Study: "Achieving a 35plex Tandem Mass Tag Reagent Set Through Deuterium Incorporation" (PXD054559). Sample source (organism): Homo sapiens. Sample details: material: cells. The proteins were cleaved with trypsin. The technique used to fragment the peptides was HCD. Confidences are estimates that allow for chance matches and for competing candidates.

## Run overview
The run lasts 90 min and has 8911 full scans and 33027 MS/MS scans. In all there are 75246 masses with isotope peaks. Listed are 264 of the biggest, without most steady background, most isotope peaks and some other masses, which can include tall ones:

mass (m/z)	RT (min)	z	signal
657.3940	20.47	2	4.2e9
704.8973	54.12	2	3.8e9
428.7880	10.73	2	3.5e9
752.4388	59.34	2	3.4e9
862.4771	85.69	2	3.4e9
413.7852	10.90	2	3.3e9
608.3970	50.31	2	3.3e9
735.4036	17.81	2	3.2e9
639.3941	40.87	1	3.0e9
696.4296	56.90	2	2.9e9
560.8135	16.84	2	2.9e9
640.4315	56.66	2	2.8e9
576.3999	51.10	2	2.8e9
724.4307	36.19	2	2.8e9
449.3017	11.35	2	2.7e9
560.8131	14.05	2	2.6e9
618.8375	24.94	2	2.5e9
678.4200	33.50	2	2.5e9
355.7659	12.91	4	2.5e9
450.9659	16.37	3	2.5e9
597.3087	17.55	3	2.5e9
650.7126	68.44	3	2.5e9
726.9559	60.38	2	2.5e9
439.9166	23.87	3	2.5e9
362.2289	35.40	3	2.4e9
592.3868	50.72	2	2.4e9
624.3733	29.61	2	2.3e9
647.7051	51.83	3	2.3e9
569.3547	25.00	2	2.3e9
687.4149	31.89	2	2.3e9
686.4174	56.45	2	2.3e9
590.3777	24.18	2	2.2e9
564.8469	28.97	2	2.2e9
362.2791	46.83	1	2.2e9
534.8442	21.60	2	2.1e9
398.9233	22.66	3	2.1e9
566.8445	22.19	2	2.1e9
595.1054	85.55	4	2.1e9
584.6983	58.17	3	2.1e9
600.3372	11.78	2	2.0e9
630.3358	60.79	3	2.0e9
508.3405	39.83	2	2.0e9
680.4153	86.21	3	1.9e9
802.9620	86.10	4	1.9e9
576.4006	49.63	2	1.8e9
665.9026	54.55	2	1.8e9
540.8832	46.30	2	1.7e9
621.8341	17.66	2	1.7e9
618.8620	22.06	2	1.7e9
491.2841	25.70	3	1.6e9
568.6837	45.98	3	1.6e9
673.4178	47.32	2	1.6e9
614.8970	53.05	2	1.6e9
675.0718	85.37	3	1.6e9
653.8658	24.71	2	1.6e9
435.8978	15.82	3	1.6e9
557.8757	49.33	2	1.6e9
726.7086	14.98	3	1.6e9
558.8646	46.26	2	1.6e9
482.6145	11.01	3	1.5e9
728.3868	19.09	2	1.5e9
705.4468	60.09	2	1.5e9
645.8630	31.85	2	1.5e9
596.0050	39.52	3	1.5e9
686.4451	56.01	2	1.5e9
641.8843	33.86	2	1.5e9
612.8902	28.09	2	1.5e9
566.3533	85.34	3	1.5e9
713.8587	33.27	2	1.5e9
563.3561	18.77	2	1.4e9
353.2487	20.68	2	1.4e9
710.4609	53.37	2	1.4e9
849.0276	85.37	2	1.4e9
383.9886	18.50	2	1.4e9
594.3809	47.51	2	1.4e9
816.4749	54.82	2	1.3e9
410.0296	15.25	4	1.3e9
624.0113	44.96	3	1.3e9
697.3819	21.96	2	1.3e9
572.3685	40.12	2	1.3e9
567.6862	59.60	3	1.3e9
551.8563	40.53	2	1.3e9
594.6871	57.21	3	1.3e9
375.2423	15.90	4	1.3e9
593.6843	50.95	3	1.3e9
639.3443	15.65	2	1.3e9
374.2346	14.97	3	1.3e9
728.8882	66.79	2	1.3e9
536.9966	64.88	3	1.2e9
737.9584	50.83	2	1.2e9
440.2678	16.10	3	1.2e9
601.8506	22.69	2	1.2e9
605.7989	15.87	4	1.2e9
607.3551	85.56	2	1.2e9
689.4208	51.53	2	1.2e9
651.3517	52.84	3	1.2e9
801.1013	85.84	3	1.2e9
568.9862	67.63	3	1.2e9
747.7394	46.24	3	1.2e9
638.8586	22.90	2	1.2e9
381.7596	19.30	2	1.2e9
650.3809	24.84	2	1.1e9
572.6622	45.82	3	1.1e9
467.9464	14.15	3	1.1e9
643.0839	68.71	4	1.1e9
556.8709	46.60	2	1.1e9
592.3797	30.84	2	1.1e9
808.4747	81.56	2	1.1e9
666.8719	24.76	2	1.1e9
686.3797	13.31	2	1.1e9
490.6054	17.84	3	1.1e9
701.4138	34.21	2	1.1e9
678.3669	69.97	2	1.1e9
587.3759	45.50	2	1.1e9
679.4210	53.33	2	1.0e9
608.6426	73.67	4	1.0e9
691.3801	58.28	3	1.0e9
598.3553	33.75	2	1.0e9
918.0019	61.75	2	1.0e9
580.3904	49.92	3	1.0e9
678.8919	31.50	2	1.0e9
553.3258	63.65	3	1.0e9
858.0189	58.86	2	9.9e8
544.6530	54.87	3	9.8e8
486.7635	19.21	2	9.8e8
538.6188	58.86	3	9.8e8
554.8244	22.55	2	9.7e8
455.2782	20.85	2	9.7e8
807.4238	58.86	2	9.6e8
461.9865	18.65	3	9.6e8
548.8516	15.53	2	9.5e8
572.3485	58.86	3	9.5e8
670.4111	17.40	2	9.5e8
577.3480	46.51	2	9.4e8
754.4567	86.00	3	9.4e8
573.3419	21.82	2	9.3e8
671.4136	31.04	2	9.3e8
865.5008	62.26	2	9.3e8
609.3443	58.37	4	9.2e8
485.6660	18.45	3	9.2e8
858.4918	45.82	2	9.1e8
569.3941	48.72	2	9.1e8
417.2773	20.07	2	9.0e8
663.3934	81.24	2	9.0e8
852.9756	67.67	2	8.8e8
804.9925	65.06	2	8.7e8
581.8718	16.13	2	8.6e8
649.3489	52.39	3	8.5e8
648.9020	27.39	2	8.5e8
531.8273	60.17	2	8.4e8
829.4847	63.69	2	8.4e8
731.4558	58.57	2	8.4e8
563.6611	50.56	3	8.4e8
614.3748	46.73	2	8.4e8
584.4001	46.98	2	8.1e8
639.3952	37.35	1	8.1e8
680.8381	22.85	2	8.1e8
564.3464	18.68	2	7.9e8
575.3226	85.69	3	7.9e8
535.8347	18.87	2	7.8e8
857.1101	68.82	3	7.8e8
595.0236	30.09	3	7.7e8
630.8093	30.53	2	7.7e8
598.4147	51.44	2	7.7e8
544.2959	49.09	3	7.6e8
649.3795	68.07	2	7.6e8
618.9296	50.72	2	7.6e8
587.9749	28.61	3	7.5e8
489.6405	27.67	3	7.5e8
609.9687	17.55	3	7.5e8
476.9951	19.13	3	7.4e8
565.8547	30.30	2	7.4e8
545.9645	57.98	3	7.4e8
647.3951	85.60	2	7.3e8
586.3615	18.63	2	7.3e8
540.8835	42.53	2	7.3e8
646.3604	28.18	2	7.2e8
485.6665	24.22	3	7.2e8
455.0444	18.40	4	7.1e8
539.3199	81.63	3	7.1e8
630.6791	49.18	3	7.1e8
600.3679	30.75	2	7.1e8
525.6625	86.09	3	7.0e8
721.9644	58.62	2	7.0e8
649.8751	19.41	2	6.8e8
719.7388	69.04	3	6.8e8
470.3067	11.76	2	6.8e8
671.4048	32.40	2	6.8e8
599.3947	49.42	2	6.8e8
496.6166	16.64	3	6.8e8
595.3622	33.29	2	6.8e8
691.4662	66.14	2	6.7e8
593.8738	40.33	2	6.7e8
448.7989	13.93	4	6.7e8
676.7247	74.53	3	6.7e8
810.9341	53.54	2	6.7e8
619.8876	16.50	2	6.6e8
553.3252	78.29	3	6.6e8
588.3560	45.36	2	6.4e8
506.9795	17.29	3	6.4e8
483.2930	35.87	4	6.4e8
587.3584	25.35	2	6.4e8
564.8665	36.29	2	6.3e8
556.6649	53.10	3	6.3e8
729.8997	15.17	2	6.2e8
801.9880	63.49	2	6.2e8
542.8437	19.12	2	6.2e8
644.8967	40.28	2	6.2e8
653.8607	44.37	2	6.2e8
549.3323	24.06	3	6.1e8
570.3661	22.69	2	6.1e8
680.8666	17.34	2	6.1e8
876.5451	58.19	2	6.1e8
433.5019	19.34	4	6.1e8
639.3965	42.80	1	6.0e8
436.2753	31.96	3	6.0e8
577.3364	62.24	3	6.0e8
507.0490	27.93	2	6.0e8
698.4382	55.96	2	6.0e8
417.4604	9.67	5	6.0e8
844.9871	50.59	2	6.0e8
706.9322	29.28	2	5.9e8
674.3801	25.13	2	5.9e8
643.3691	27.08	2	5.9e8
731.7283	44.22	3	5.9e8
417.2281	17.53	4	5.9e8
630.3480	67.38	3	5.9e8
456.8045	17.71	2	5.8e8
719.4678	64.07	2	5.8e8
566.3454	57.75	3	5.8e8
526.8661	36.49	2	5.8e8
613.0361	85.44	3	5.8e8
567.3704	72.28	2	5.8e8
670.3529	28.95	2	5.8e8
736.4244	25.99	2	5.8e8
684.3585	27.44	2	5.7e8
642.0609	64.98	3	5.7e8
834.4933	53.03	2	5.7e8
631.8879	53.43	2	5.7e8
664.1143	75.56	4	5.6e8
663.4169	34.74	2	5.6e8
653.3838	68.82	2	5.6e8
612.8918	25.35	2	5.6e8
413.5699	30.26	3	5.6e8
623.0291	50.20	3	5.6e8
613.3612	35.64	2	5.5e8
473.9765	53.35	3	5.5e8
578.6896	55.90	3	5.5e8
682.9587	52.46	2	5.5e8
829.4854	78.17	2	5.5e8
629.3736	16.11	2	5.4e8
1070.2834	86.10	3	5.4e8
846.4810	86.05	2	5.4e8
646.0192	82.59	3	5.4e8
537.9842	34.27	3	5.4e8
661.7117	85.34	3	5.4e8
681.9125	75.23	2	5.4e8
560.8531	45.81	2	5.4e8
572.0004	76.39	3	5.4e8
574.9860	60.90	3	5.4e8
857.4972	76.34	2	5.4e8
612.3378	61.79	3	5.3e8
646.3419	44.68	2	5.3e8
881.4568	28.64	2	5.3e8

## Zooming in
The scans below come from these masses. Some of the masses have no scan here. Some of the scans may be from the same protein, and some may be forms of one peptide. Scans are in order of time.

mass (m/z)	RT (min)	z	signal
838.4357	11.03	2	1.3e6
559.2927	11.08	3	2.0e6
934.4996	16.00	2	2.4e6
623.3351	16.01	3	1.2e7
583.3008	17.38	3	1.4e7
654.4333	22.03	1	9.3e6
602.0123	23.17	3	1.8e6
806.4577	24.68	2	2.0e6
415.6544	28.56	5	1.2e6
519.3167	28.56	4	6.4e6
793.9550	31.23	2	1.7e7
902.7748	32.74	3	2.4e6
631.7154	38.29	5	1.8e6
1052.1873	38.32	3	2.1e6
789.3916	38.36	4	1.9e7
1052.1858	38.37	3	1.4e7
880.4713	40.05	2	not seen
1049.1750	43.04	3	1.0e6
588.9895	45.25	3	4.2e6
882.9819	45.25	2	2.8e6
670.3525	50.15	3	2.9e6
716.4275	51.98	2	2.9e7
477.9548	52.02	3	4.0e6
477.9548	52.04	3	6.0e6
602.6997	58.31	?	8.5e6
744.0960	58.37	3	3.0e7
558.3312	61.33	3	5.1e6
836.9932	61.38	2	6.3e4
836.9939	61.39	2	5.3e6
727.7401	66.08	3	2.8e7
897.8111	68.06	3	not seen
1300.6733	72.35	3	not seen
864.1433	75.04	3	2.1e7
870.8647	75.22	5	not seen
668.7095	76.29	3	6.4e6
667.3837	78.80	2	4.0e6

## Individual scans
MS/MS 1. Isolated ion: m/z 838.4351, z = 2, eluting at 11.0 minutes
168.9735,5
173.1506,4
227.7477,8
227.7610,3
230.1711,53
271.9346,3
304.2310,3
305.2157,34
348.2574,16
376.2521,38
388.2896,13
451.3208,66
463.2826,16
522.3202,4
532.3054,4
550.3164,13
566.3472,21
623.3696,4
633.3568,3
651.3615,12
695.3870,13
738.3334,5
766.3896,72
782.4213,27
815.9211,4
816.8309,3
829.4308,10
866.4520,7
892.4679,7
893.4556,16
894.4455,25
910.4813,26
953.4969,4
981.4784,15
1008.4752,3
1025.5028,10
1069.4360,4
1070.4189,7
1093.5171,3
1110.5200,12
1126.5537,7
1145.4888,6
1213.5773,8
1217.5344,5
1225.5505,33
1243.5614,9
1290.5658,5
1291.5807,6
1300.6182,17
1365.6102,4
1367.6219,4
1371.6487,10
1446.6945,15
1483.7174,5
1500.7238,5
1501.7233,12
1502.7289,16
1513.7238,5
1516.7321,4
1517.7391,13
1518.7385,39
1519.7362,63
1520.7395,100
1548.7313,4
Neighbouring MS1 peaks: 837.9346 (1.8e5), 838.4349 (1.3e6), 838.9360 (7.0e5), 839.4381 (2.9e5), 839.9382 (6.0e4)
Best match: (+304.21)-ASSTDQSEDK(+304.21)
Confidence: confident, 99%
Protein: BTB/POZ domain-containing protein KCTD12 (KCTD12, Q96CX2)
Peak labels: 305.2157 -> whole tag, 348.2574 -> a1, 376.2521 -> b1, 451.3208 -> y1, 463.2826 -> b2, 522.3202 -> a3, 532.3054 -> b3-H2O, 550.3164 -> b3, 566.3472 -> y2, 623.3696 -> a4, 633.3568 -> b4-H2O, 651.3615 -> b4, 695.3870 -> y3, 766.3896 -> b5, 782.4213 -> y4, 829.4308 -> p-H2O^2+, 866.4520 -> a6, 892.4679 -> y5-H2O, 893.4556 -> y5-NH3, 894.4455 -> b6, 910.4813 -> y5, 981.4784 -> b7, 1008.4752 -> y6-NH3, 1025.5028 -> y6, 1110.5200 -> b8, 1126.5537 -> y7, 1213.5773 -> y8, 1225.5505 -> b9, 1300.6182 -> y9

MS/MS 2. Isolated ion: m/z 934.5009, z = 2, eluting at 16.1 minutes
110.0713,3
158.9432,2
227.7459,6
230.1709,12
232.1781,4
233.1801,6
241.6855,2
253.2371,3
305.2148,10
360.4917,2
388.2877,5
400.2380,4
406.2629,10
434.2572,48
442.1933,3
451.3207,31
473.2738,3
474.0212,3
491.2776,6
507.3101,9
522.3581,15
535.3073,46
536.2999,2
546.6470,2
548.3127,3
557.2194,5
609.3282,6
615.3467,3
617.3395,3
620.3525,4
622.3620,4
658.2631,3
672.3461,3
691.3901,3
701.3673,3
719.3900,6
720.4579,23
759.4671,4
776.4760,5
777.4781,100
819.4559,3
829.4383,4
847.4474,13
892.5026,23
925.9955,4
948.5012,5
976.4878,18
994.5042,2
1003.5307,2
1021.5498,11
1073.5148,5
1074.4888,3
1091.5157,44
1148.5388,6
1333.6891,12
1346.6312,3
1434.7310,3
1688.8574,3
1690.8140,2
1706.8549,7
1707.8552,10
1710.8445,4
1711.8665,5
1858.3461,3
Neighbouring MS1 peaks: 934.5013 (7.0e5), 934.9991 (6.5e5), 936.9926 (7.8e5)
Best match: (+304.21)-ETPSQEN(+0.98)GPTAK(+304.21)
Confidence: confident, 99%
Protein: Protein phosphatase 1G (PPM1G, O15355)
Peak labels: 305.2148 -> whole tag, 406.2629 -> a1, 434.2572 -> b1, 442.1933 -> int PSQE, 451.3207 -> y1, 507.3101 -> a2, 522.3581 -> y2, 535.3073 -> b2, 557.2194 -> int PSQEN(+0.98), 691.3901 -> a4, 719.3900 -> b4, 720.4579 -> y4, 759.4671 -> y5-H2O, 777.4781 -> y5, 819.4559 -> a5, 829.4383 -> b5-H2O, 847.4474 -> b5, 892.5026 -> y6, 948.5012 -> a6, 976.4878 -> b6, 1003.5307 -> y7-H2O, 1021.5498 -> y7, 1073.5148 -> b7-H2O, 1074.4888 -> b7-NH3, 1091.5157 -> b7, 1148.5388 -> b8, 1333.6891 -> y10, 1346.6312 -> b10, 1434.7310 -> y11

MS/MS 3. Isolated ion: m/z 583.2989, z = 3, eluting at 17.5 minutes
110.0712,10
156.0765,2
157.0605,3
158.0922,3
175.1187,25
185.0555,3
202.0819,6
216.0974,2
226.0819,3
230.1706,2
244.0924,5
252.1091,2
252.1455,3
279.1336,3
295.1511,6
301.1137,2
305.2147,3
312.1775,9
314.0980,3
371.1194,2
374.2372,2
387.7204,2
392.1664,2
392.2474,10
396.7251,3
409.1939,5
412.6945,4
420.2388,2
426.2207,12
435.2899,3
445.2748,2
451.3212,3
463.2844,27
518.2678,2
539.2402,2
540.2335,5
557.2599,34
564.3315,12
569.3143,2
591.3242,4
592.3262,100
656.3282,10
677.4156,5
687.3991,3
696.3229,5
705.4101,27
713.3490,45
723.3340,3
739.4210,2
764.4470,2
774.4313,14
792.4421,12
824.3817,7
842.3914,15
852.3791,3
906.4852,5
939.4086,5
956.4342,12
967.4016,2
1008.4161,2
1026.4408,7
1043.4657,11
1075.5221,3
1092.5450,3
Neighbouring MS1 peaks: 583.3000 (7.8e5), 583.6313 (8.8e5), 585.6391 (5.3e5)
Best match: (+304.21)-SEDSSGAAGLSGLHR
Confidence: fairly confident, 90%
Protein: Protein polybromo-1 (PBRM1, Q86U86)
Peak labels: 110.0712 -> imm H, 158.0922 -> y1-NH3, 175.1187 -> y1, 295.1511 -> y2-NH3, 305.2147 -> whole tag, 312.1775 -> y2, 392.2474 -> b1, 396.7251 -> y8-H2O^2+, 569.3143 -> y5, 739.4210 -> y7, 792.4421 -> y8-H2O

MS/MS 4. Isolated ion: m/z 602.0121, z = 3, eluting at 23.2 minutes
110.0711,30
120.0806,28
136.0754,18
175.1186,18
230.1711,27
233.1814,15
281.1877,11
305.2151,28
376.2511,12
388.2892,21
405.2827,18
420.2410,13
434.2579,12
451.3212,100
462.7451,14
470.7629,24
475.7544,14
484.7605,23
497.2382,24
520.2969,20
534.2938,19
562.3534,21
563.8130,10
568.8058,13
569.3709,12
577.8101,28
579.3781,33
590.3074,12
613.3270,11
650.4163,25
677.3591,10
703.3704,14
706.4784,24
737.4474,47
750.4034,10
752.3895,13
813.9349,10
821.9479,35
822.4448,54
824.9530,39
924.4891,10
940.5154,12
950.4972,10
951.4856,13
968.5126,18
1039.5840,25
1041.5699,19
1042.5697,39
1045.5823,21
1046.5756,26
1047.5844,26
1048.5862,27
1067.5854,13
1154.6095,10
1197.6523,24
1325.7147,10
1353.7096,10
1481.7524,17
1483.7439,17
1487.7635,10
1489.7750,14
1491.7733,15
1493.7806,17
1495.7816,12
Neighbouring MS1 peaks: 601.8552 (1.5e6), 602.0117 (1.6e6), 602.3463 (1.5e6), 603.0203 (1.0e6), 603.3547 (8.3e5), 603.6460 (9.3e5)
Best match: (+304.21)-RDGSFTVSAQK(+304.21)
Confidence: confident, 99%
Protein: Calcium uptake protein 2, mitochondrial (MICU2, Q8IYU8)
Peak labels: 120.0806 -> imm F, 305.2151 -> whole tag, 451.3212 -> y1, 475.7544 -> b6-H2O^2+, 484.7605 -> b6^2+, 534.2938 -> b7^2+, 562.3534 -> y2-NH3, 568.8058 -> b8-H2O^2+, 577.8101 -> b8^2+, 579.3781 -> y2, 613.3270 -> b9^2+, 650.4163 -> y3, 677.3591 -> b10^2+, 703.3704 -> b4-NH3, 737.4474 -> y4, 940.5154 -> a6, 950.4972 -> b6-H2O, 951.4856 -> b6-NH3, 968.5126 -> b6, 1039.5840 -> a7, 1067.5854 -> b7, 1154.6095 -> b8, 1325.7147 -> y10-H2O, 1353.7096 -> b10

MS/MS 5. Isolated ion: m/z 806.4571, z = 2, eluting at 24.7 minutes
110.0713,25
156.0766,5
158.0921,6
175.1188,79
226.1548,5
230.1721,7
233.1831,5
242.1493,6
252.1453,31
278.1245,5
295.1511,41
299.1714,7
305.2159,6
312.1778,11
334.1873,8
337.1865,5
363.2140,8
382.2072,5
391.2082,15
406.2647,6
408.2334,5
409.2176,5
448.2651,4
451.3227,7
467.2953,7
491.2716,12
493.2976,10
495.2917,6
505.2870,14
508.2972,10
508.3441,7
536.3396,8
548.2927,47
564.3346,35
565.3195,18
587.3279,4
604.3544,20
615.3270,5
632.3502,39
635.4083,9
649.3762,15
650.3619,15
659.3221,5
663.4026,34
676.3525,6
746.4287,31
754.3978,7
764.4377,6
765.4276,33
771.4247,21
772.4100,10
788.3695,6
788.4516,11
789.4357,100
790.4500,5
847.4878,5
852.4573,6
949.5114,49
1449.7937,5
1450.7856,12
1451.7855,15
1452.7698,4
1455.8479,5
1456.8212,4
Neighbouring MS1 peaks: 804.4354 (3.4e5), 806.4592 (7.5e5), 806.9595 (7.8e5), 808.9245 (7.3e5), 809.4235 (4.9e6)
Best match: (+304.21)-TSAVPSPC(+57.02)GK(+304.21)
Confidence: confident, 99%
Protein: Very long-chain specific acyl-CoA dehydrogenase, mitochondrial (ACADVL, P49748)
Peak labels: 305.2159 -> whole tag, 406.2647 -> b1, 451.3227 -> y1, 493.2976 -> b2, 508.3441 -> y2, 536.3396 -> a3, 564.3346 -> b3, 635.4083 -> a4, 650.3619 -> y3-H2O, 663.4026 -> b4, 765.4276 -> y4, 847.4878 -> b6, 852.4573 -> y5, 949.5114 -> y6

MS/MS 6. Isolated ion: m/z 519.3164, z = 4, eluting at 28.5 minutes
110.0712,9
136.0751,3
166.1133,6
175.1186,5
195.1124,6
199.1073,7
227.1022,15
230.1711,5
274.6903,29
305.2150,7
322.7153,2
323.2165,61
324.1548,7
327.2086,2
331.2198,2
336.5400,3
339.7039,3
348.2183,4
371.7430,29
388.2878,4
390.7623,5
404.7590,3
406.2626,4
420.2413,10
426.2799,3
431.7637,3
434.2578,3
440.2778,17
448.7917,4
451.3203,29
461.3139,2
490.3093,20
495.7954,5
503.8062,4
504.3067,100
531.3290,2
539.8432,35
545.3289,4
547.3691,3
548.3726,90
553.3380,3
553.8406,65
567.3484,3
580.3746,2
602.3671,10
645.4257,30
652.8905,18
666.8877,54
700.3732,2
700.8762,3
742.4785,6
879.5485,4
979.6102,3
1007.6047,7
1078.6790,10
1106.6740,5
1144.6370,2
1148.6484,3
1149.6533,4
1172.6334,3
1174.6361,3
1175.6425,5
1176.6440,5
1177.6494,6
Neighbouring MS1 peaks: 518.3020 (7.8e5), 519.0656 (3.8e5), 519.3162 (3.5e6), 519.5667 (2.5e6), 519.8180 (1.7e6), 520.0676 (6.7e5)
Best match: (+304.21)-RPHIAQVPEPPPK(+304.21)
Confidence: confident, 99%
Protein: Zinc fingers and homeoboxes protein 2 (ZHX2, Q9Y6X8)
Peak labels: 110.0712 -> imm H, 195.1124 -> int PP, 199.1073 -> int PE-CO, 227.1022 -> int PE, 274.6903 -> y2^2+, 305.2150 -> whole tag, 323.2165 -> y3^2+, 324.1548 -> int PEP, 336.5400 -> b6^3+, 339.7039 -> b3-NH3^2+, 348.2183 -> b3^2+, 371.7430 -> y4^2+, 404.7590 -> b4^2+, 431.7637 -> b5-NH3^2+, 440.2778 -> b5^2+, 451.3203 -> y1, 461.3139 -> b1, 495.7954 -> b6-NH3^2+, 504.3067 -> b6^2+, 545.3289 -> b7-NH3^2+, 548.3726 -> y2, 553.8406 -> b7^2+, 602.3671 -> b8^2+, 645.4257 -> y3, 666.8877 -> b9^2+, 742.4785 -> y4, 879.5485 -> b5, 979.6102 -> a6, 1007.6047 -> b6, 1078.6790 -> a7, 1106.6740 -> b7

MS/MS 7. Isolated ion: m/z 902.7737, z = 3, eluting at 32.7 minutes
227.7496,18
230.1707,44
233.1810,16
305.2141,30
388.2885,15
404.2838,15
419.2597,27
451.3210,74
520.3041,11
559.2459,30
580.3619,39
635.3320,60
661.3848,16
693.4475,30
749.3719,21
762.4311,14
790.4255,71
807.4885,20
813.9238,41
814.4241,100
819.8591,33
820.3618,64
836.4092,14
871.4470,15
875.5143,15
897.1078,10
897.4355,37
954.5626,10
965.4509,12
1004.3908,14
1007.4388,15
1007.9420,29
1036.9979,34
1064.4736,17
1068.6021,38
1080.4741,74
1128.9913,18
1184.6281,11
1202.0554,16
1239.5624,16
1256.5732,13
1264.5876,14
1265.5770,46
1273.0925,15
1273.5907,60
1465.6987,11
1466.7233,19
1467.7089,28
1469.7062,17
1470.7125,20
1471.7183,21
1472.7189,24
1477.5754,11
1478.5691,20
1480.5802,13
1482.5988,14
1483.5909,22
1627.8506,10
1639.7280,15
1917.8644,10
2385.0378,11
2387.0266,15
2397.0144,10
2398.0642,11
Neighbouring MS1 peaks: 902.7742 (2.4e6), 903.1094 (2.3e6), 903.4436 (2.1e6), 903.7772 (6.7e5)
Best match: (+304.21)-NTDNSEDSRAEDNFNLEK(+304.21)
Confidence: confident, 99%
Protein: Protein polybromo-1 (PBRM1, Q86U86)
Peak labels: 305.2141 -> whole tag, 419.2597 -> b1, 451.3210 -> y1, 520.3041 -> b2, 580.3619 -> y2, 635.3320 -> b3, 693.4475 -> y3, 749.3719 -> b4, 807.4885 -> y4, 813.9238 -> y11^2+, 819.8591 -> b12^2+, 820.3618 -> b12^2+ iso1, 836.4092 -> b5, 871.4470 -> y12^2+, 897.1078 -> p-NH3^3+, 954.5626 -> y5, 965.4509 -> b6, 1007.4388 -> b15^2+, 1007.9420 -> b15^2+ iso1, 1068.6021 -> y6, 1080.4741 -> b7

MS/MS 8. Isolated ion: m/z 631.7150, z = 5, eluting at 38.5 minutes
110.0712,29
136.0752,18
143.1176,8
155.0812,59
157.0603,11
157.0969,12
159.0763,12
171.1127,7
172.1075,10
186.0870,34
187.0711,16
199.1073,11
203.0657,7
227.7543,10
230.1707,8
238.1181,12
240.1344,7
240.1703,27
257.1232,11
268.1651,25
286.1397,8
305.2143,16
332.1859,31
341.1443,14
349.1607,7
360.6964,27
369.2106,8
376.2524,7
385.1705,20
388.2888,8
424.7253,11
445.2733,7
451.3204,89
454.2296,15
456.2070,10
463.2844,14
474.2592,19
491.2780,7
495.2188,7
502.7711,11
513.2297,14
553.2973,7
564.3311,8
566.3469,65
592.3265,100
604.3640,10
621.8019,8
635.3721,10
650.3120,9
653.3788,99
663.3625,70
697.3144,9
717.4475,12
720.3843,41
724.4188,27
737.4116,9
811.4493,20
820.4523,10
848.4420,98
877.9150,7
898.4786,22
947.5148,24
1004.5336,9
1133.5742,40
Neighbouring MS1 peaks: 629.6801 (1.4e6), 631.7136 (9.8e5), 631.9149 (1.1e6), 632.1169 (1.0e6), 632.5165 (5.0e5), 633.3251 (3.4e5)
Best match: (+304.21)-GTEAGQVGEPGIPTGEAGPSC(+57.02)SSASDK(+304.21)
Confidence: confident, 99%
Protein: Protein phosphatase 1G (PPM1G, O15355)
Peak labels: 143.1176 -> int GI-CO, 155.0812 -> int PG, 157.0969 -> int VG, 159.0763 -> int TG, 171.1127 -> int GI, 186.0870 -> int GQ, 187.0711 -> int GE, 199.1073 -> int PT, 203.0657 -> int SD, 257.1232 -> int AGQ, 268.1651 -> int PGI, 286.1397 -> int VGE, 305.2143 -> whole tag, 341.1443 -> int GEPG, 369.2106 -> int GIPT, 385.1705 -> int PTGE, 445.2733 -> b2-H2O, 451.3204 -> y1, 456.2070 -> int PTGEA, 463.2844 -> b2, 513.2297 -> int PTGEAG, 564.3311 -> a3, 566.3469 -> y2, 592.3265 -> b3, 621.8019 -> y9^2+, 635.3721 -> y3-H2O, 650.3120 -> y10^2+, 653.3788 -> y3, 663.3625 -> b4, 720.3843 -> b5, 724.4188 -> y4, 811.4493 -> y5, 820.4523 -> a6, 848.4420 -> b6, 877.9150 -> y15^2+, 898.4786 -> y6, 947.5148 -> b7, 1004.5336 -> b8, 1133.5742 -> b9

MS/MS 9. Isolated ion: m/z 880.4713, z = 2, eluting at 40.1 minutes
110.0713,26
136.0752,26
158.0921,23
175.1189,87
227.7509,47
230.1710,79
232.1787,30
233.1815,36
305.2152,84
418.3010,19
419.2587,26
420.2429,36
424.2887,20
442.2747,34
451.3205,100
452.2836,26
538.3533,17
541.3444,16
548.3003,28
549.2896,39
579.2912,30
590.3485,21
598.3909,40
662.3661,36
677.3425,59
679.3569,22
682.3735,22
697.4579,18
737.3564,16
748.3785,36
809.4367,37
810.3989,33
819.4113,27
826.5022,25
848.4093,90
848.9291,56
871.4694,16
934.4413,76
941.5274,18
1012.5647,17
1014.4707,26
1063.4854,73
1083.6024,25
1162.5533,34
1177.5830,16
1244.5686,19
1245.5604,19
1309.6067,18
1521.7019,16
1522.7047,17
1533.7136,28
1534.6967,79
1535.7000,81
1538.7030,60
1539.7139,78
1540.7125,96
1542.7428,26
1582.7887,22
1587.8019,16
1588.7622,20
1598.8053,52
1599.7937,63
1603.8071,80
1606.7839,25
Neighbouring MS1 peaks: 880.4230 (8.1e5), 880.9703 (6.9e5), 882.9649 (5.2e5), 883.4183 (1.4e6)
Best match: (+304.21)-NEEAADEVFK(+304.21)
Confidence: confident, 99%
Protein: Tyrosine-protein kinase ABL1 (ABL1, P00519)
Peak labels: 305.2152 -> whole tag, 419.2587 -> b1, 451.3205 -> y1, 548.3003 -> b2, 598.3909 -> y2, 677.3425 -> b3, 697.4579 -> y3, 748.3785 -> b4, 819.4113 -> b5, 826.5022 -> y4, 871.4694 -> p-H2O^2+, 934.4413 -> b6, 941.5274 -> y5, 1012.5647 -> y6, 1063.4854 -> b7, 1083.6024 -> y7, 1162.5533 -> b8

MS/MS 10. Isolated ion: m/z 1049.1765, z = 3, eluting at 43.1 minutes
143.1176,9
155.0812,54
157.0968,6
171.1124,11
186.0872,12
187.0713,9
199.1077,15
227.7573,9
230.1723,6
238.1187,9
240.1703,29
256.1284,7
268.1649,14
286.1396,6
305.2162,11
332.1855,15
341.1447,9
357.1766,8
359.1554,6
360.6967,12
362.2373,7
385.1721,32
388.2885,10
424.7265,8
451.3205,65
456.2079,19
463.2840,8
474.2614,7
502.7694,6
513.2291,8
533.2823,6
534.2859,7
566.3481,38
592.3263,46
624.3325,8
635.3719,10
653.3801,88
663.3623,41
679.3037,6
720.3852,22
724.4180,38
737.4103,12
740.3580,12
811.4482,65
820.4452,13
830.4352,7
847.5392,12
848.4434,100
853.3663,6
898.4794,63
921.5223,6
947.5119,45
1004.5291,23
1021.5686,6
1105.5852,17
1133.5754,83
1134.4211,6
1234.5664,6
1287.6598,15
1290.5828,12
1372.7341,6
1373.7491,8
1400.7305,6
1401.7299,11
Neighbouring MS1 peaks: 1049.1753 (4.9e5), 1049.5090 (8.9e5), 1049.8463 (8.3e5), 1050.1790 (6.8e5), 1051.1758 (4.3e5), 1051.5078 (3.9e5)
Against scan 8, the neutral mass is about 9.03 Da lighter. The peaks in common include that scan's b8, b9, y1, y2, y3, y4, y5 and y6.
Best match: (+304.21)-GTEAGQVGEPGIPTGEAGPSC(+47.98)SSASDK(+304.21)
Confidence: fairly confident, 85%
Protein: Protein phosphatase 1G (PPM1G, O15355)
Peak labels: 143.1176 -> int GI-CO, 155.0812 -> int PG, 157.0968 -> int VG, 171.1124 -> int GI, 186.0872 -> int GQ, 187.0713 -> int GE, 199.1077 -> int PT, 238.1187 -> int PTG-H2O, 256.1284 -> int PTG, 268.1649 -> int PGI, 286.1396 -> int VGE, 305.2162 -> whole tag, 341.1447 -> int GEPG, 359.1554 -> int TEAG, 362.2373 -> b1, 385.1721 -> int PTGE, 451.3205 -> y1, 456.2079 -> int PTGEA, 463.2840 -> b2, 513.2291 -> int PTGEAG, 566.3481 -> y2, 592.3263 -> b3, 635.3719 -> y3-H2O, 653.3801 -> y3, 663.3623 -> b4, 720.3852 -> b5, 724.4180 -> y4, 811.4482 -> y5, 820.4452 -> a6, 830.4352 -> b6-H2O, 848.4434 -> b6, 898.4794 -> y6, 947.5119 -> b7, 1004.5291 -> b8, 1105.5852 -> a9, 1133.5754 -> b9, 1287.6598 -> b11, 1290.5828 -> y10, 1372.7341 -> a12, 1373.7491 -> a12 iso1, 1400.7305 -> b12

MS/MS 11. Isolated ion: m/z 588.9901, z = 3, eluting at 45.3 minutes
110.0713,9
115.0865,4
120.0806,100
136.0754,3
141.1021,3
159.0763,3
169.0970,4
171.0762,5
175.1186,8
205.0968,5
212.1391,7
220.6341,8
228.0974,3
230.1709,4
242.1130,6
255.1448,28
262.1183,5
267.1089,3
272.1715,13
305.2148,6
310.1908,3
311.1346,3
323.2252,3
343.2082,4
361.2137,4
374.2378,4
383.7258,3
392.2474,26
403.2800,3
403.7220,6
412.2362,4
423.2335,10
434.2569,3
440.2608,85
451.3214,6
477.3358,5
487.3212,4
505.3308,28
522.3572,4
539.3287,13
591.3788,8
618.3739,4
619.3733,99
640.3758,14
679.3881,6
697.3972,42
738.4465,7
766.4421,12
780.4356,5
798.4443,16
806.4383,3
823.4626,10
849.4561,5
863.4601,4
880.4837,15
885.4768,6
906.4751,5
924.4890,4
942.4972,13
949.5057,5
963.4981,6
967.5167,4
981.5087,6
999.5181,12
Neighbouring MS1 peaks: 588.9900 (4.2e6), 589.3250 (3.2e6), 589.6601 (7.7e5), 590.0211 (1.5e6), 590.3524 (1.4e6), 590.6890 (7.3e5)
Best match: (+304.21)-SLNFGGSTGTVPAPR
Confidence: confident, 99%
Protein: S phase cyclin A-associated protein in the endoplasmic reticulum (SCAPER, Q9BY12)
Peak labels: 120.0806 -> imm F, 141.1021 -> int PA-CO, 159.0763 -> int TG, 169.0970 -> int PA, 175.1186 -> y1, 205.0968 -> int FG, 220.6341 -> y4^2+, 255.1448 -> y2-NH3, 262.1183 -> int NF, 272.1715 -> y2, 305.2148 -> whole tag, 343.2082 -> y3, 392.2474 -> b1, 423.2335 -> y4-NH3, 440.2608 -> y4, 477.3358 -> a2, 487.3212 -> b2-H2O, 505.3308 -> b2, 539.3287 -> y5, 591.3788 -> a3, 619.3733 -> b3, 640.3758 -> y6, 679.3881 -> y7-H2O, 697.3972 -> y7, 738.4465 -> a4, 766.4421 -> b4, 780.4356 -> y8-H2O, 798.4443 -> y8, 806.4383 -> b5-NH3, 823.4626 -> b5, 863.4601 -> b6-NH3, 880.4837 -> b6, 885.4768 -> y9, 924.4890 -> y10-H2O, 942.4972 -> y10, 949.5057 -> b7-H2O, 967.5167 -> b7, 981.5087 -> y11-H2O, 999.5181 -> y11

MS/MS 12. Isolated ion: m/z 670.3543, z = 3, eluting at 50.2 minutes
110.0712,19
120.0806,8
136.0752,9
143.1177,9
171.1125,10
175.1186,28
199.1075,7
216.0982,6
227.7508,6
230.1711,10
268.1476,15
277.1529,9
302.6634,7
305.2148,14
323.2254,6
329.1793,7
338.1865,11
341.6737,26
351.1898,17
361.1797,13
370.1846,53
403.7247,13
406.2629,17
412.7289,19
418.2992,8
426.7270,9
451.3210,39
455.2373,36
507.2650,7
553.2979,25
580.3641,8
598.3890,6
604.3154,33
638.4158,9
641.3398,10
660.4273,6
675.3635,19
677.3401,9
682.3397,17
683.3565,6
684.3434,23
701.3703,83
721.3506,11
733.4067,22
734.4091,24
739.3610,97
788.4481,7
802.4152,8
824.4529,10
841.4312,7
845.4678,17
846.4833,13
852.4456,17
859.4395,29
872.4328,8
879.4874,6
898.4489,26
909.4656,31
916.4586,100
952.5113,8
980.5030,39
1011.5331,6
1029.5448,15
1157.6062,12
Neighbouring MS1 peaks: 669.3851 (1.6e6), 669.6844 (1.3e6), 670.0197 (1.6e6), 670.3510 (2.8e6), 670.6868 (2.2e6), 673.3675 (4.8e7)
Best match: no confident match

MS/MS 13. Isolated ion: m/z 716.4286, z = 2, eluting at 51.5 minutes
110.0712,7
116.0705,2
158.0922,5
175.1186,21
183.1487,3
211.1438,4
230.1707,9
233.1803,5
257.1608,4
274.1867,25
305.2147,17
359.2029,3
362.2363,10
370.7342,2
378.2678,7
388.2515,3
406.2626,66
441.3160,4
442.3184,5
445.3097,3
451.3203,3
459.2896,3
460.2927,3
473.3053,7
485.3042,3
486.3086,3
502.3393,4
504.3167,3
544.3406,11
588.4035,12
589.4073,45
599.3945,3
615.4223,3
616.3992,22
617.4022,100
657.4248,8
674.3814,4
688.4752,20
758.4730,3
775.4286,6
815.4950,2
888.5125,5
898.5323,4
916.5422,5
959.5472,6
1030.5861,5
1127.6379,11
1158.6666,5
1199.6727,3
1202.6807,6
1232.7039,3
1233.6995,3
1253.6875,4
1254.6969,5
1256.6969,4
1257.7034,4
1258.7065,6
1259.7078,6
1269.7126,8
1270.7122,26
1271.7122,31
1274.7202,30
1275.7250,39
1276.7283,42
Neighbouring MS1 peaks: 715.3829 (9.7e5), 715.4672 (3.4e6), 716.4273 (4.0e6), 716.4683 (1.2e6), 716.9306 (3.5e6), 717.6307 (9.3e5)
Best match: (+304.21)-PAALTGTLEVR
Confidence: confident, 99%
Protein: Serine/threonine-protein kinase N2 (PKN2, Q16513)
Peak labels: 158.0922 -> y1-NH3, 175.1186 -> y1, 257.1608 -> y2-NH3, 274.1867 -> y2, 305.2147 -> whole tag, 445.3097 -> a2, 473.3053 -> b2, 544.3406 -> b3, 657.4248 -> b4, 674.3814 -> y6, 758.4730 -> b5, 775.4286 -> y7, 815.4950 -> b6, 888.5125 -> y8, 898.5323 -> b7-H2O, 916.5422 -> b7, 959.5472 -> y9, 1030.5861 -> y10, 1158.6666 -> b9

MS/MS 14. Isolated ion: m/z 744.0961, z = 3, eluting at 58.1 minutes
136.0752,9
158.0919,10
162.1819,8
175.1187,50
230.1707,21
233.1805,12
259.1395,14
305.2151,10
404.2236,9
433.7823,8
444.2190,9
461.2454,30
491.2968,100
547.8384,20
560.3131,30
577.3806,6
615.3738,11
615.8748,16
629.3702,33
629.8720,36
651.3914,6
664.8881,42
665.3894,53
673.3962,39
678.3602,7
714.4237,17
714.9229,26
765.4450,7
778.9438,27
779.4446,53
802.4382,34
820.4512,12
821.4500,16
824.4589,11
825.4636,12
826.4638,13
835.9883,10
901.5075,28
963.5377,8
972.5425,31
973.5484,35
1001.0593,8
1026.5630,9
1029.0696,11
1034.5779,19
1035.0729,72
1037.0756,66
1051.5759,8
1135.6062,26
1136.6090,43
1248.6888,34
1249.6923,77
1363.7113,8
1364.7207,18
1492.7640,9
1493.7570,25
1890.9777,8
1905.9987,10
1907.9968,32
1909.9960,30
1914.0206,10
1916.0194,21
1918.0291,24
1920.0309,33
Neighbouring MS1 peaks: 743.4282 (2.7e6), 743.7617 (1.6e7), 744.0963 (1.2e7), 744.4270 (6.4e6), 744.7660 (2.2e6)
Best match: (+304.21)-AESK(+304.21)SFAVGM(+15.99)FK(+304.21)
Confidence: doubtful, 25%
Protein: Very long-chain specific acyl-CoA dehydrogenase, mitochondrial (ACADVL, P49748), if the peptide is right
Peak labels: 305.2151 -> whole tag, 560.3131 -> y7^2+, 629.8720 -> b6^2+, 665.3894 -> b7^2+, 714.9229 -> b8^2+, 802.4382 -> y4, 901.5075 -> y5, 972.5425 -> y6, 973.5484 -> y6 iso1

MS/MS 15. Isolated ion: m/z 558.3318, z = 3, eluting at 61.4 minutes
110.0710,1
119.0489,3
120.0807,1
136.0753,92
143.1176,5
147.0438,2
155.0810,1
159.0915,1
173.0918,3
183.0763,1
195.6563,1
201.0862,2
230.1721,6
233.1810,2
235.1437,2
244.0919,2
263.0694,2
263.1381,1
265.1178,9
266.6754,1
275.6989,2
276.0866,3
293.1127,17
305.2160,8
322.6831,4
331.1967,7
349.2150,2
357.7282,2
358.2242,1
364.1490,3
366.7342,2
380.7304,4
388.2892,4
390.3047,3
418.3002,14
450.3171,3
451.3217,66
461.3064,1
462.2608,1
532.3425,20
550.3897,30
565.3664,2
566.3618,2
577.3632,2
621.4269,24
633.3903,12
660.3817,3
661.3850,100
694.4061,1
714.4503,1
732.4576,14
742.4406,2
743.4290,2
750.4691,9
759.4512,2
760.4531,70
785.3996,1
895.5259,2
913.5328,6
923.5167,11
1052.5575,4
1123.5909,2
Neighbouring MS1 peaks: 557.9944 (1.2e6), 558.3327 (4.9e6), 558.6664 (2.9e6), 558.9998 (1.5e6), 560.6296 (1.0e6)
Best match: (+304.21)-LNEVYEAVK(+304.21)
Confidence: confident, 99%
Protein: Protein polybromo-1 (PBRM1, Q86U86)
Peak labels: 136.0753 -> imm Y, 173.0918 -> int EA-CO, 183.0763 -> int EA-H2O, 201.0862 -> int EA, 235.1437 -> int VY-CO, 244.0919 -> int NE, 263.1381 -> int VY, 265.1178 -> int YE-CO, 275.6989 -> y2^2+, 293.1127 -> int YE, 305.2160 -> whole tag, 364.1490 -> int YEA, 366.7342 -> y4-H2O^2+, 390.3047 -> a1, 418.3002 -> b1, 451.3217 -> y1, 532.3425 -> b2, 550.3897 -> y2, 621.4269 -> y3, 633.3903 -> a3, 661.3850 -> b3, 732.4576 -> y4-H2O, 742.4406 -> b4-H2O, 743.4290 -> b4-NH3, 750.4691 -> y4, 760.4531 -> b4, 895.5259 -> y5-H2O, 913.5328 -> y5, 923.5167 -> b5, 1052.5575 -> b6, 1123.5909 -> b7

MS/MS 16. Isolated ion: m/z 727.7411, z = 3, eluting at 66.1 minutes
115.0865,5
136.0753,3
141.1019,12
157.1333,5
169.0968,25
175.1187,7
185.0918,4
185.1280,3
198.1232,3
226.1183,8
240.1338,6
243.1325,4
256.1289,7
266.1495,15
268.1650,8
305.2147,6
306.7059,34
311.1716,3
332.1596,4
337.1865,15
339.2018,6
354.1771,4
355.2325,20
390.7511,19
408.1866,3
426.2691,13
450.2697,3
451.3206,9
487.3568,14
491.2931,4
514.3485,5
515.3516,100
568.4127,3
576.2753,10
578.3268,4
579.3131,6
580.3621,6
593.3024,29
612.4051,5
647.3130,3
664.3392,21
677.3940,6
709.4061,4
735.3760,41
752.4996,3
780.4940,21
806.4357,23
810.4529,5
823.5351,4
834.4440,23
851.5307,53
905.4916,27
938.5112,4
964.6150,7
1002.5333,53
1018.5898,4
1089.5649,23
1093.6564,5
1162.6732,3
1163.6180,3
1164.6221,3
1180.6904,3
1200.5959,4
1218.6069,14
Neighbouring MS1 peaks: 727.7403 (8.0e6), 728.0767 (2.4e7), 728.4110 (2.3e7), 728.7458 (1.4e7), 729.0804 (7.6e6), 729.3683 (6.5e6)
Best match: (+304.21)-WSVEVIPQQTEEK(+304.21)
Confidence: fairly confident, 90%
Protein: Diacylglycerol kinase alpha (DGKA, P23743)
Peak labels: 305.2147 -> whole tag, 451.3206 -> y1, 491.2931 -> b1, 578.3268 -> b2, 580.3621 -> y2, 677.3940 -> b3, 709.4061 -> y3, 806.4357 -> b4, 810.4529 -> y4, 938.5112 -> y5, 1018.5898 -> b6, 1163.6180 -> y7, 1164.6221 -> y7 iso1

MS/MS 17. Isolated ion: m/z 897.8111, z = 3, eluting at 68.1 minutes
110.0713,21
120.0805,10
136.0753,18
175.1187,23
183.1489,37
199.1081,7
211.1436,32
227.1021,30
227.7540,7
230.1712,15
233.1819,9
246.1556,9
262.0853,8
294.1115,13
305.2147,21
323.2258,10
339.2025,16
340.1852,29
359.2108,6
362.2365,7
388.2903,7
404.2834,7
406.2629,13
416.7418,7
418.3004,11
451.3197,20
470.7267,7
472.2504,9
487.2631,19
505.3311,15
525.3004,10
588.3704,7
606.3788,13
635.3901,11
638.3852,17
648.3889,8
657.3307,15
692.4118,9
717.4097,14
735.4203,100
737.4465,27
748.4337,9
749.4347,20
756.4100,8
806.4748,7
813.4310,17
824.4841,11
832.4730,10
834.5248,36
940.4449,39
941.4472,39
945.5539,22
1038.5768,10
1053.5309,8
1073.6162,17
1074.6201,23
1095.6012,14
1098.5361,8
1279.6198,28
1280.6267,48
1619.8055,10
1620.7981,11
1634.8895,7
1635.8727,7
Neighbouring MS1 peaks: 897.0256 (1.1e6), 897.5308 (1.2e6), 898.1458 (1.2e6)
Best match: (+304.21)-TVTEPIQPLEPELPGEGQPEAR
Confidence: confident, 99%
Protein: DNA-directed RNA polymerase I subunit RPA34 (POLR1G, O15446)
Peak labels: 175.1187 -> y1, 246.1556 -> y2, 305.2147 -> whole tag, 339.2025 -> int PIQ, 340.1852 -> int EPI, 406.2629 -> b1, 470.7267 -> y9^2+, 472.2504 -> y4, 505.3311 -> b2, 588.3704 -> b3-H2O, 606.3788 -> b3, 657.3307 -> y6, 717.4097 -> b4-H2O, 735.4203 -> b4, 832.4730 -> b5, 940.4449 -> y9, 941.4472 -> y9 iso1, 945.5539 -> b6, 1053.5309 -> y10, 1073.6162 -> b7, 1279.6198 -> y12

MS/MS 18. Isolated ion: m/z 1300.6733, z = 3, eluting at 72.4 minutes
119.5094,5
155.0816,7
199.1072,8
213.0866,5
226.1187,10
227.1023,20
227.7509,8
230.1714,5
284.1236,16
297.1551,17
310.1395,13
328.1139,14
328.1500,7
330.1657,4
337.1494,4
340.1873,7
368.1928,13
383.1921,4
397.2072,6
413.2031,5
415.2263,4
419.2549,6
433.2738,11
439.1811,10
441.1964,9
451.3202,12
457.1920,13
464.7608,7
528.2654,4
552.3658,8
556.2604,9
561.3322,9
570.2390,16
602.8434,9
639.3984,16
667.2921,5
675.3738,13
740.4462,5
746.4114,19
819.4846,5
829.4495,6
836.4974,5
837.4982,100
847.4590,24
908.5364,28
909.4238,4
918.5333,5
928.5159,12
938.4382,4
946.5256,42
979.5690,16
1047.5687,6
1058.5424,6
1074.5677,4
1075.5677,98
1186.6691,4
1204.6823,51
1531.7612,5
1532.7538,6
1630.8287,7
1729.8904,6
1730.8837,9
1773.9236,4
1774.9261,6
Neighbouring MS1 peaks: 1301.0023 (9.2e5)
Best match: (+304.21)-QQDATVEPETEVVGPELPDDLEPQAAPTSTK(+304.21)
Confidence: fairly confident, 90%
Protein: DNA-directed RNA polymerase I subunit RPA34 (POLR1G, O15446)
Peak labels: 284.1236 -> int GPE, 297.1551 -> int PQA, 310.1395 -> int PET-H2O, 328.1139 -> int PDD, 328.1500 -> int PET, 330.1657 -> int TVE, 340.1873 -> int PEL, 368.1928 -> int PQAA, 383.1921 -> int VGPE, 397.2072 -> int GPEL, 419.2549 -> y5^2+, 433.2738 -> b1, 441.1964 -> int LPDD, 451.3202 -> y1, 457.1920 -> int EPET, 552.3658 -> y2, 556.2604 -> int PETEV, 561.3322 -> b2, 570.2390 -> int PDDLE, 602.8434 -> y9^2+, 639.3984 -> y3, 667.2921 -> int PELPDD, 740.4462 -> y4, 819.4846 -> y5-H2O, 837.4982 -> y5, 908.5364 -> y6, 979.5690 -> y7, 1058.5424 -> b7-H2O, 1186.6691 -> y9-H2O, 1204.6823 -> y9, 1532.7538 -> b11, 1730.8837 -> b13, 1773.9236 -> y14, 1774.9261 -> y14 iso1

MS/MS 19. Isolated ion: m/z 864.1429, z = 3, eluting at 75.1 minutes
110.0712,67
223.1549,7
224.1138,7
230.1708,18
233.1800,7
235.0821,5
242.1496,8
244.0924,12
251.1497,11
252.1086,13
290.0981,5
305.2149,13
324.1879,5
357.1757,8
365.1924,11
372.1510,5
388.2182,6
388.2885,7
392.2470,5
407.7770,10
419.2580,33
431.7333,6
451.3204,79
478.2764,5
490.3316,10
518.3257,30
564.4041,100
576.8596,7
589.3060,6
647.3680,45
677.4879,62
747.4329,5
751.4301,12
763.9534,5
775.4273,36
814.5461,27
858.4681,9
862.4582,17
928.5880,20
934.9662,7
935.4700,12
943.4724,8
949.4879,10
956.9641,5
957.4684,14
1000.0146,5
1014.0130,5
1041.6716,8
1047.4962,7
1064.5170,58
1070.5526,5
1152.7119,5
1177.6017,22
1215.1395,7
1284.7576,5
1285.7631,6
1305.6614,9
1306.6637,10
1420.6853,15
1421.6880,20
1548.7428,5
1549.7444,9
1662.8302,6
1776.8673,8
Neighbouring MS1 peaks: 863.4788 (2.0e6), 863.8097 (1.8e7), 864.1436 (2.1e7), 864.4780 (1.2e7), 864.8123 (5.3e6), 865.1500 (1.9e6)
Best match: (+304.21)-NVEQSSDLQDQLNHLLK(+304.21) via the M+1 peak
Confidence: fairly confident, 90%
Protein: BLOC-1-related complex subunit 7 (BORCS7, Q96B45)
Peak labels: 110.0712 -> imm H, 223.1549 -> int HL-CO, 224.1138 -> int NH-CO, 242.1496 -> int LQ, 244.0924 -> int QD, 251.1497 -> int HL, 252.1086 -> int NH, 290.0981 -> int SSD, 305.2149 -> whole tag, 357.1757 -> int VEQ, 365.1924 -> int LNH, 372.1510 -> int QDQ, 407.7770 -> y4^2+, 419.2580 -> b1, 451.3204 -> y1, 478.2764 -> int LNHL, 490.3316 -> a2, 518.3257 -> b2, 564.4041 -> y2, 576.8596 -> y7-NH3^2+, 647.3680 -> b3, 677.4879 -> y3, 747.4329 -> a4, 775.4273 -> b4, 814.5461 -> y4, 862.4582 -> b5, 928.5880 -> y5, 949.4879 -> b6, 956.9641 -> b14^2+, 957.4684 -> b14^2+ iso1, 1041.6716 -> y6, 1047.4962 -> b7-NH3, 1064.5170 -> b7, 1152.7119 -> y7-NH3, 1177.6017 -> b8, 1284.7576 -> y8, 1285.7631 -> y8 iso1, 1305.6614 -> b9, 1306.6637 -> b9 iso1, 1420.6853 -> b10, 1421.6880 -> b10 iso1, 1548.7428 -> b11, 1549.7444 -> b11 iso1

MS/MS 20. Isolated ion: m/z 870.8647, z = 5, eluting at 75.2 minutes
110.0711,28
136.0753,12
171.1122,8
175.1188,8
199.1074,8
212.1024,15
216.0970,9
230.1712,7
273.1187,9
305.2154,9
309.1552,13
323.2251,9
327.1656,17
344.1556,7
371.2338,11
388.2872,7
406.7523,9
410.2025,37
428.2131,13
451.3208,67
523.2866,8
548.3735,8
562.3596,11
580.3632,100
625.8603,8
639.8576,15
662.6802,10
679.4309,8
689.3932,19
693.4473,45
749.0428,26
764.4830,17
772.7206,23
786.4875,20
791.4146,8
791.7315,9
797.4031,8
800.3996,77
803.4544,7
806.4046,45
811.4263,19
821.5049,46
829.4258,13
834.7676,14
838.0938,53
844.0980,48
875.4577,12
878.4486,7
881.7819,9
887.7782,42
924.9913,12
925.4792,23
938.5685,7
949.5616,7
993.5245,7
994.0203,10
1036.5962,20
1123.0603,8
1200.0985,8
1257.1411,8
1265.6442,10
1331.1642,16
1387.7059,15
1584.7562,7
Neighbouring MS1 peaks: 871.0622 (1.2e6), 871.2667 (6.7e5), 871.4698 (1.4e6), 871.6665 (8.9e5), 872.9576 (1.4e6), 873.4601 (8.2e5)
Best match: (+304.21)-VISHAISEHVEDAGVHSGDATLMLPTQTISQGAIEK(+304.21)
Confidence: confident, 99%
Protein: Carbamoyl-phosphate synthase [ammonia], mitochondrial (CPS1, P31327)
Peak labels: 110.0711 -> imm H, 171.1122 -> int PT-CO, 199.1074 -> int PT, 216.0970 -> int SQ, 273.1187 -> int SQG, 305.2154 -> whole tag, 309.1552 -> int PTQ-H2O, 327.1656 -> int PTQ, 344.1556 -> int SQGA, 371.2338 -> b4^2+, 406.7523 -> b5^2+, 428.2131 -> int PTQT, 451.3208 -> y1, 580.3632 -> y2, 625.8603 -> y9^2+, 639.8576 -> b9^2+, 662.6802 -> b16^3+, 689.3932 -> b10^2+, 693.4473 -> y3, 749.0428 -> b19^3+, 764.4830 -> y4, 772.7206 -> b20^3+, 806.4046 -> b21^3+, 811.4263 -> b12^2+, 821.5049 -> y5, 844.0980 -> b22^3+, 875.4577 -> b14^2+, 887.7782 -> b23^3+, 924.9913 -> b15^2+, 925.4792 -> b24^3+, 949.5616 -> y6, 993.5245 -> b16^2+, 994.0203 -> b16^2+ iso1, 1036.5962 -> y7, 1123.0603 -> b19^2+, 1200.0985 -> b21-H2O^2+, 1265.6442 -> b22^2+, 1331.1642 -> b23^2+, 1387.7059 -> b24^2+

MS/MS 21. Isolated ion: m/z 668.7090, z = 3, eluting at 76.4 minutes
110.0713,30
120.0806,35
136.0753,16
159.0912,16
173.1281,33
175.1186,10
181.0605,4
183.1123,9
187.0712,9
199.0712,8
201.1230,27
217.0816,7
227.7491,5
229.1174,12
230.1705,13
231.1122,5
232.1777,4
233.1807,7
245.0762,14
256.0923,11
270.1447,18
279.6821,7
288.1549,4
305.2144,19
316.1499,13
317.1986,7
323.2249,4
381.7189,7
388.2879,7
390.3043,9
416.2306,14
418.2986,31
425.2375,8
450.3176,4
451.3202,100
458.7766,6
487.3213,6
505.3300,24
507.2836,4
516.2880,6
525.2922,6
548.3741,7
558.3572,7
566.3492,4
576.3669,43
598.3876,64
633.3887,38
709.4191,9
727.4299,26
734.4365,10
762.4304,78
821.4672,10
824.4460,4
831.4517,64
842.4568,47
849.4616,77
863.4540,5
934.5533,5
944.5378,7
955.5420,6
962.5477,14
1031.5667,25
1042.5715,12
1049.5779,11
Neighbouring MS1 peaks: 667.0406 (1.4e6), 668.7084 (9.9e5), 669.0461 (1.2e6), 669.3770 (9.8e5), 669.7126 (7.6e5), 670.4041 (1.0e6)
Best match: (+304.21)-LSAGESISLDEFK(+304.21)
Confidence: confident, 99%
Protein: Calcium uptake protein 2, mitochondrial (MICU2, Q8IYU8)
Peak labels: 120.0806 -> imm F, 173.1281 -> int SI-CO, 183.1123 -> int SI-H2O, 187.0712 -> int GE, 199.0712 -> int ES-H2O, 201.1230 -> int SI, 217.0816 -> int ES, 229.1174 -> int LD, 245.0762 -> int DE, 270.1447 -> int SIS-H2O, 288.1549 -> int SIS, 305.2144 -> whole tag, 316.1499 -> int SLD, 390.3043 -> a1, 418.2986 -> b1, 451.3202 -> y1, 487.3213 -> b2-H2O, 505.3300 -> b2, 548.3741 -> a3, 558.3572 -> b3-H2O, 576.3669 -> b3, 598.3876 -> y2, 633.3887 -> b4, 709.4191 -> y3-H2O, 727.4299 -> y3, 734.4365 -> a5, 762.4304 -> b5, 821.4672 -> a6, 824.4460 -> y4-H2O, 831.4517 -> b6-H2O, 842.4568 -> y4, 849.4616 -> b6, 934.5533 -> a7, 944.5378 -> b7-H2O, 955.5420 -> y5, 962.5477 -> b7, 1031.5667 -> b8-H2O, 1042.5715 -> y6, 1049.5779 -> b8

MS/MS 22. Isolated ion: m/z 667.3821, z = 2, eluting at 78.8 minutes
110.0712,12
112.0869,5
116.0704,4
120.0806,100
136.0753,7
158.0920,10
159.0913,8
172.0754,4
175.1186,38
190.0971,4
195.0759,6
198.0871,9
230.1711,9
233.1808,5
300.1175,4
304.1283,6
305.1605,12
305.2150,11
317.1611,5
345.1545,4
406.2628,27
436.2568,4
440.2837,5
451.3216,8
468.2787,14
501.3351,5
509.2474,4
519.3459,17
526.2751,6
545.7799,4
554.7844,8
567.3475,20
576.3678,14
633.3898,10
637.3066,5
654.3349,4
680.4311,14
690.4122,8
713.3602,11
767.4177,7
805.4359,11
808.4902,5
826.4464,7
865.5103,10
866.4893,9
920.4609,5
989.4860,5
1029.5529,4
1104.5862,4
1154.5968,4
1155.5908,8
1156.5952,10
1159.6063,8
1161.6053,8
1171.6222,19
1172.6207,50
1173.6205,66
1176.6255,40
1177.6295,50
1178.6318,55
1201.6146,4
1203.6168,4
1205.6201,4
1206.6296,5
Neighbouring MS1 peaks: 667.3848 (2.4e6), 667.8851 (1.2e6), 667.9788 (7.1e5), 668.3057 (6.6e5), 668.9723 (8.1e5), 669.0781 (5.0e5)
Best match: (+304.21)-YVLQGFFR
Confidence: confident, 99%
Protein: Tether containing UBX domain for GLUT4 (ASPSCR1, Q9BZE9)
Peak labels: 112.0869 -> imm R-NH3, 120.0806 -> imm F, 136.0753 -> imm Y, 158.0920 -> y1-NH3, 175.1186 -> y1, 305.1605 -> y2-NH3, 305.2150 -> whole tag, 440.2837 -> a1, 468.2787 -> b1, 509.2474 -> y4-NH3, 526.2751 -> y4, 567.3475 -> b2, 637.3066 -> y5-NH3, 654.3349 -> y5, 680.4311 -> b3, 767.4177 -> y6, 808.4902 -> b4, 865.5103 -> b5, 866.4893 -> y7

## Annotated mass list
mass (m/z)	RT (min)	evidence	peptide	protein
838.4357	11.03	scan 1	(+304.21)-ASSTDQSEDK(+304.21)	KCTD12
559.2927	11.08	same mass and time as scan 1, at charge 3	(+304.21)-ASSTDQSEDK(+304.21)	KCTD12
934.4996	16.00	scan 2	(+304.21)-ETPSQEN(+0.98)GPTAK(+304.21)	PPM1G
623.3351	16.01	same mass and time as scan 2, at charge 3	(+304.21)-ETPSQEN(+0.98)GPTAK(+304.21)	PPM1G
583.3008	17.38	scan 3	(+304.21)-SEDSSGAAGLSGLHR	PBRM1
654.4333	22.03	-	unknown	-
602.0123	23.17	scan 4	(+304.21)-RDGSFTVSAQK(+304.21)	MICU2
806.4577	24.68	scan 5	(+304.21)-TSAVPSPC(+57.02)GK(+304.21)	ACADVL
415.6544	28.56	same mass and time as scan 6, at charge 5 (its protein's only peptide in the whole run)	(+304.21)-RPHIAQVPEPPPK(+304.21)	ZHX2 (rests on one peptide)
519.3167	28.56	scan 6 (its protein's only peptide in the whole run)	(+304.21)-RPHIAQVPEPPPK(+304.21)	ZHX2 (rests on one peptide)
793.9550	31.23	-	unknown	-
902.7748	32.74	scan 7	(+304.21)-NTDNSEDSRAEDNFNLEK(+304.21)	PBRM1
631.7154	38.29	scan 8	(+304.21)-GTEAGQVGEPGIPTGEAGPSC(+57.02)SSASDK(+304.21)	PPM1G
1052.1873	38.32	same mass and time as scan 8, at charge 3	(+304.21)-GTEAGQVGEPGIPTGEAGPSC(+57.02)SSASDK(+304.21)	PPM1G
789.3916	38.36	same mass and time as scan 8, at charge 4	(+304.21)-GTEAGQVGEPGIPTGEAGPSC(+57.02)SSASDK(+304.21)	PPM1G
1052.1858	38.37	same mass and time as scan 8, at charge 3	(+304.21)-GTEAGQVGEPGIPTGEAGPSC(+57.02)SSASDK(+304.21)	PPM1G
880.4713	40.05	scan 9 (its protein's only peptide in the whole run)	(+304.21)-NEEAADEVFK(+304.21)	ABL1 (rests on one peptide)
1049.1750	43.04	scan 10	(+304.21)-GTEAGQVGEPGIPTGEAGPSC(+47.98)SSASDK(+304.21)	PPM1G
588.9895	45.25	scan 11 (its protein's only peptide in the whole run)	(+304.21)-SLNFGGSTGTVPAPR	SCAPER (rests on one peptide)
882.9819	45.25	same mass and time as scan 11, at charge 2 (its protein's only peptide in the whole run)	(+304.21)-SLNFGGSTGTVPAPR	SCAPER (rests on one peptide)
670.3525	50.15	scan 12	unknown	-
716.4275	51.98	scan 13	(+304.21)-PAALTGTLEVR	PKN2
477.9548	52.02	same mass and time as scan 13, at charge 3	(+304.21)-PAALTGTLEVR	PKN2
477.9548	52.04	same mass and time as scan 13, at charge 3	(+304.21)-PAALTGTLEVR	PKN2
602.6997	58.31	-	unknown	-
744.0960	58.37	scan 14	(+304.21)-AESK(+304.21)SFAVGM(+15.99)FK(+304.21) (only a guess)	ACADVL, if the peptide is right
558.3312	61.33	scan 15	(+304.21)-LNEVYEAVK(+304.21)	PBRM1
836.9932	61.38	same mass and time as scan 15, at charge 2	(+304.21)-LNEVYEAVK(+304.21)	PBRM1
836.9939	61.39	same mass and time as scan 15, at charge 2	(+304.21)-LNEVYEAVK(+304.21)	PBRM1
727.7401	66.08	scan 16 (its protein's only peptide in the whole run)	(+304.21)-WSVEVIPQQTEEK(+304.21)	DGKA (rests on one peptide)
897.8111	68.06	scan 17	(+304.21)-TVTEPIQPLEPELPGEGQPEAR	POLR1G
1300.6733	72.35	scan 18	(+304.21)-QQDATVEPETEVVGPELPDDLEPQAAPTSTK(+304.21)	POLR1G
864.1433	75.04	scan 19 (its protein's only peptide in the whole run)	(+304.21)-NVEQSSDLQDQLNHLLK(+304.21) via the M+1 peak	BORCS7 (rests on one peptide)
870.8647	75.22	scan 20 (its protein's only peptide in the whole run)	(+304.21)-VISHAISEHVEDAGVHSGDATLMLPTQTISQGAIEK(+304.21)	CPS1 (rests on one peptide)
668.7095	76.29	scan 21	(+304.21)-LSAGESISLDEFK(+304.21)	MICU2
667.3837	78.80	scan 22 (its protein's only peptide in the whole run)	(+304.21)-YVLQGFFR	ASPSCR1 (rests on one peptide)

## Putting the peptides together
- Scans 2, 8 and 10: 2 peptides of Protein phosphatase 1G (PPM1G, O15355). These scans cover residues 198-209 and 221-247 of its 546 residues.
- Scans 3, 7 and 15: 3 peptides of Protein polybromo-1 (PBRM1, Q86U86). These scans cover residues 662-670, 931-945 and 1112-1129 of its 1689 residues.
- Scans 4 and 21: 2 peptides of Calcium uptake protein 2, mitochondrial (MICU2, Q8IYU8). These scans cover residues 61-71 and 307-319 of its 434 residues.
- Scans 17 and 18: 2 peptides of DNA-directed RNA polymerase I subunit RPA34 (POLR1G, O15446). These scans cover residues 392-422 and 433-454 of its 510 residues.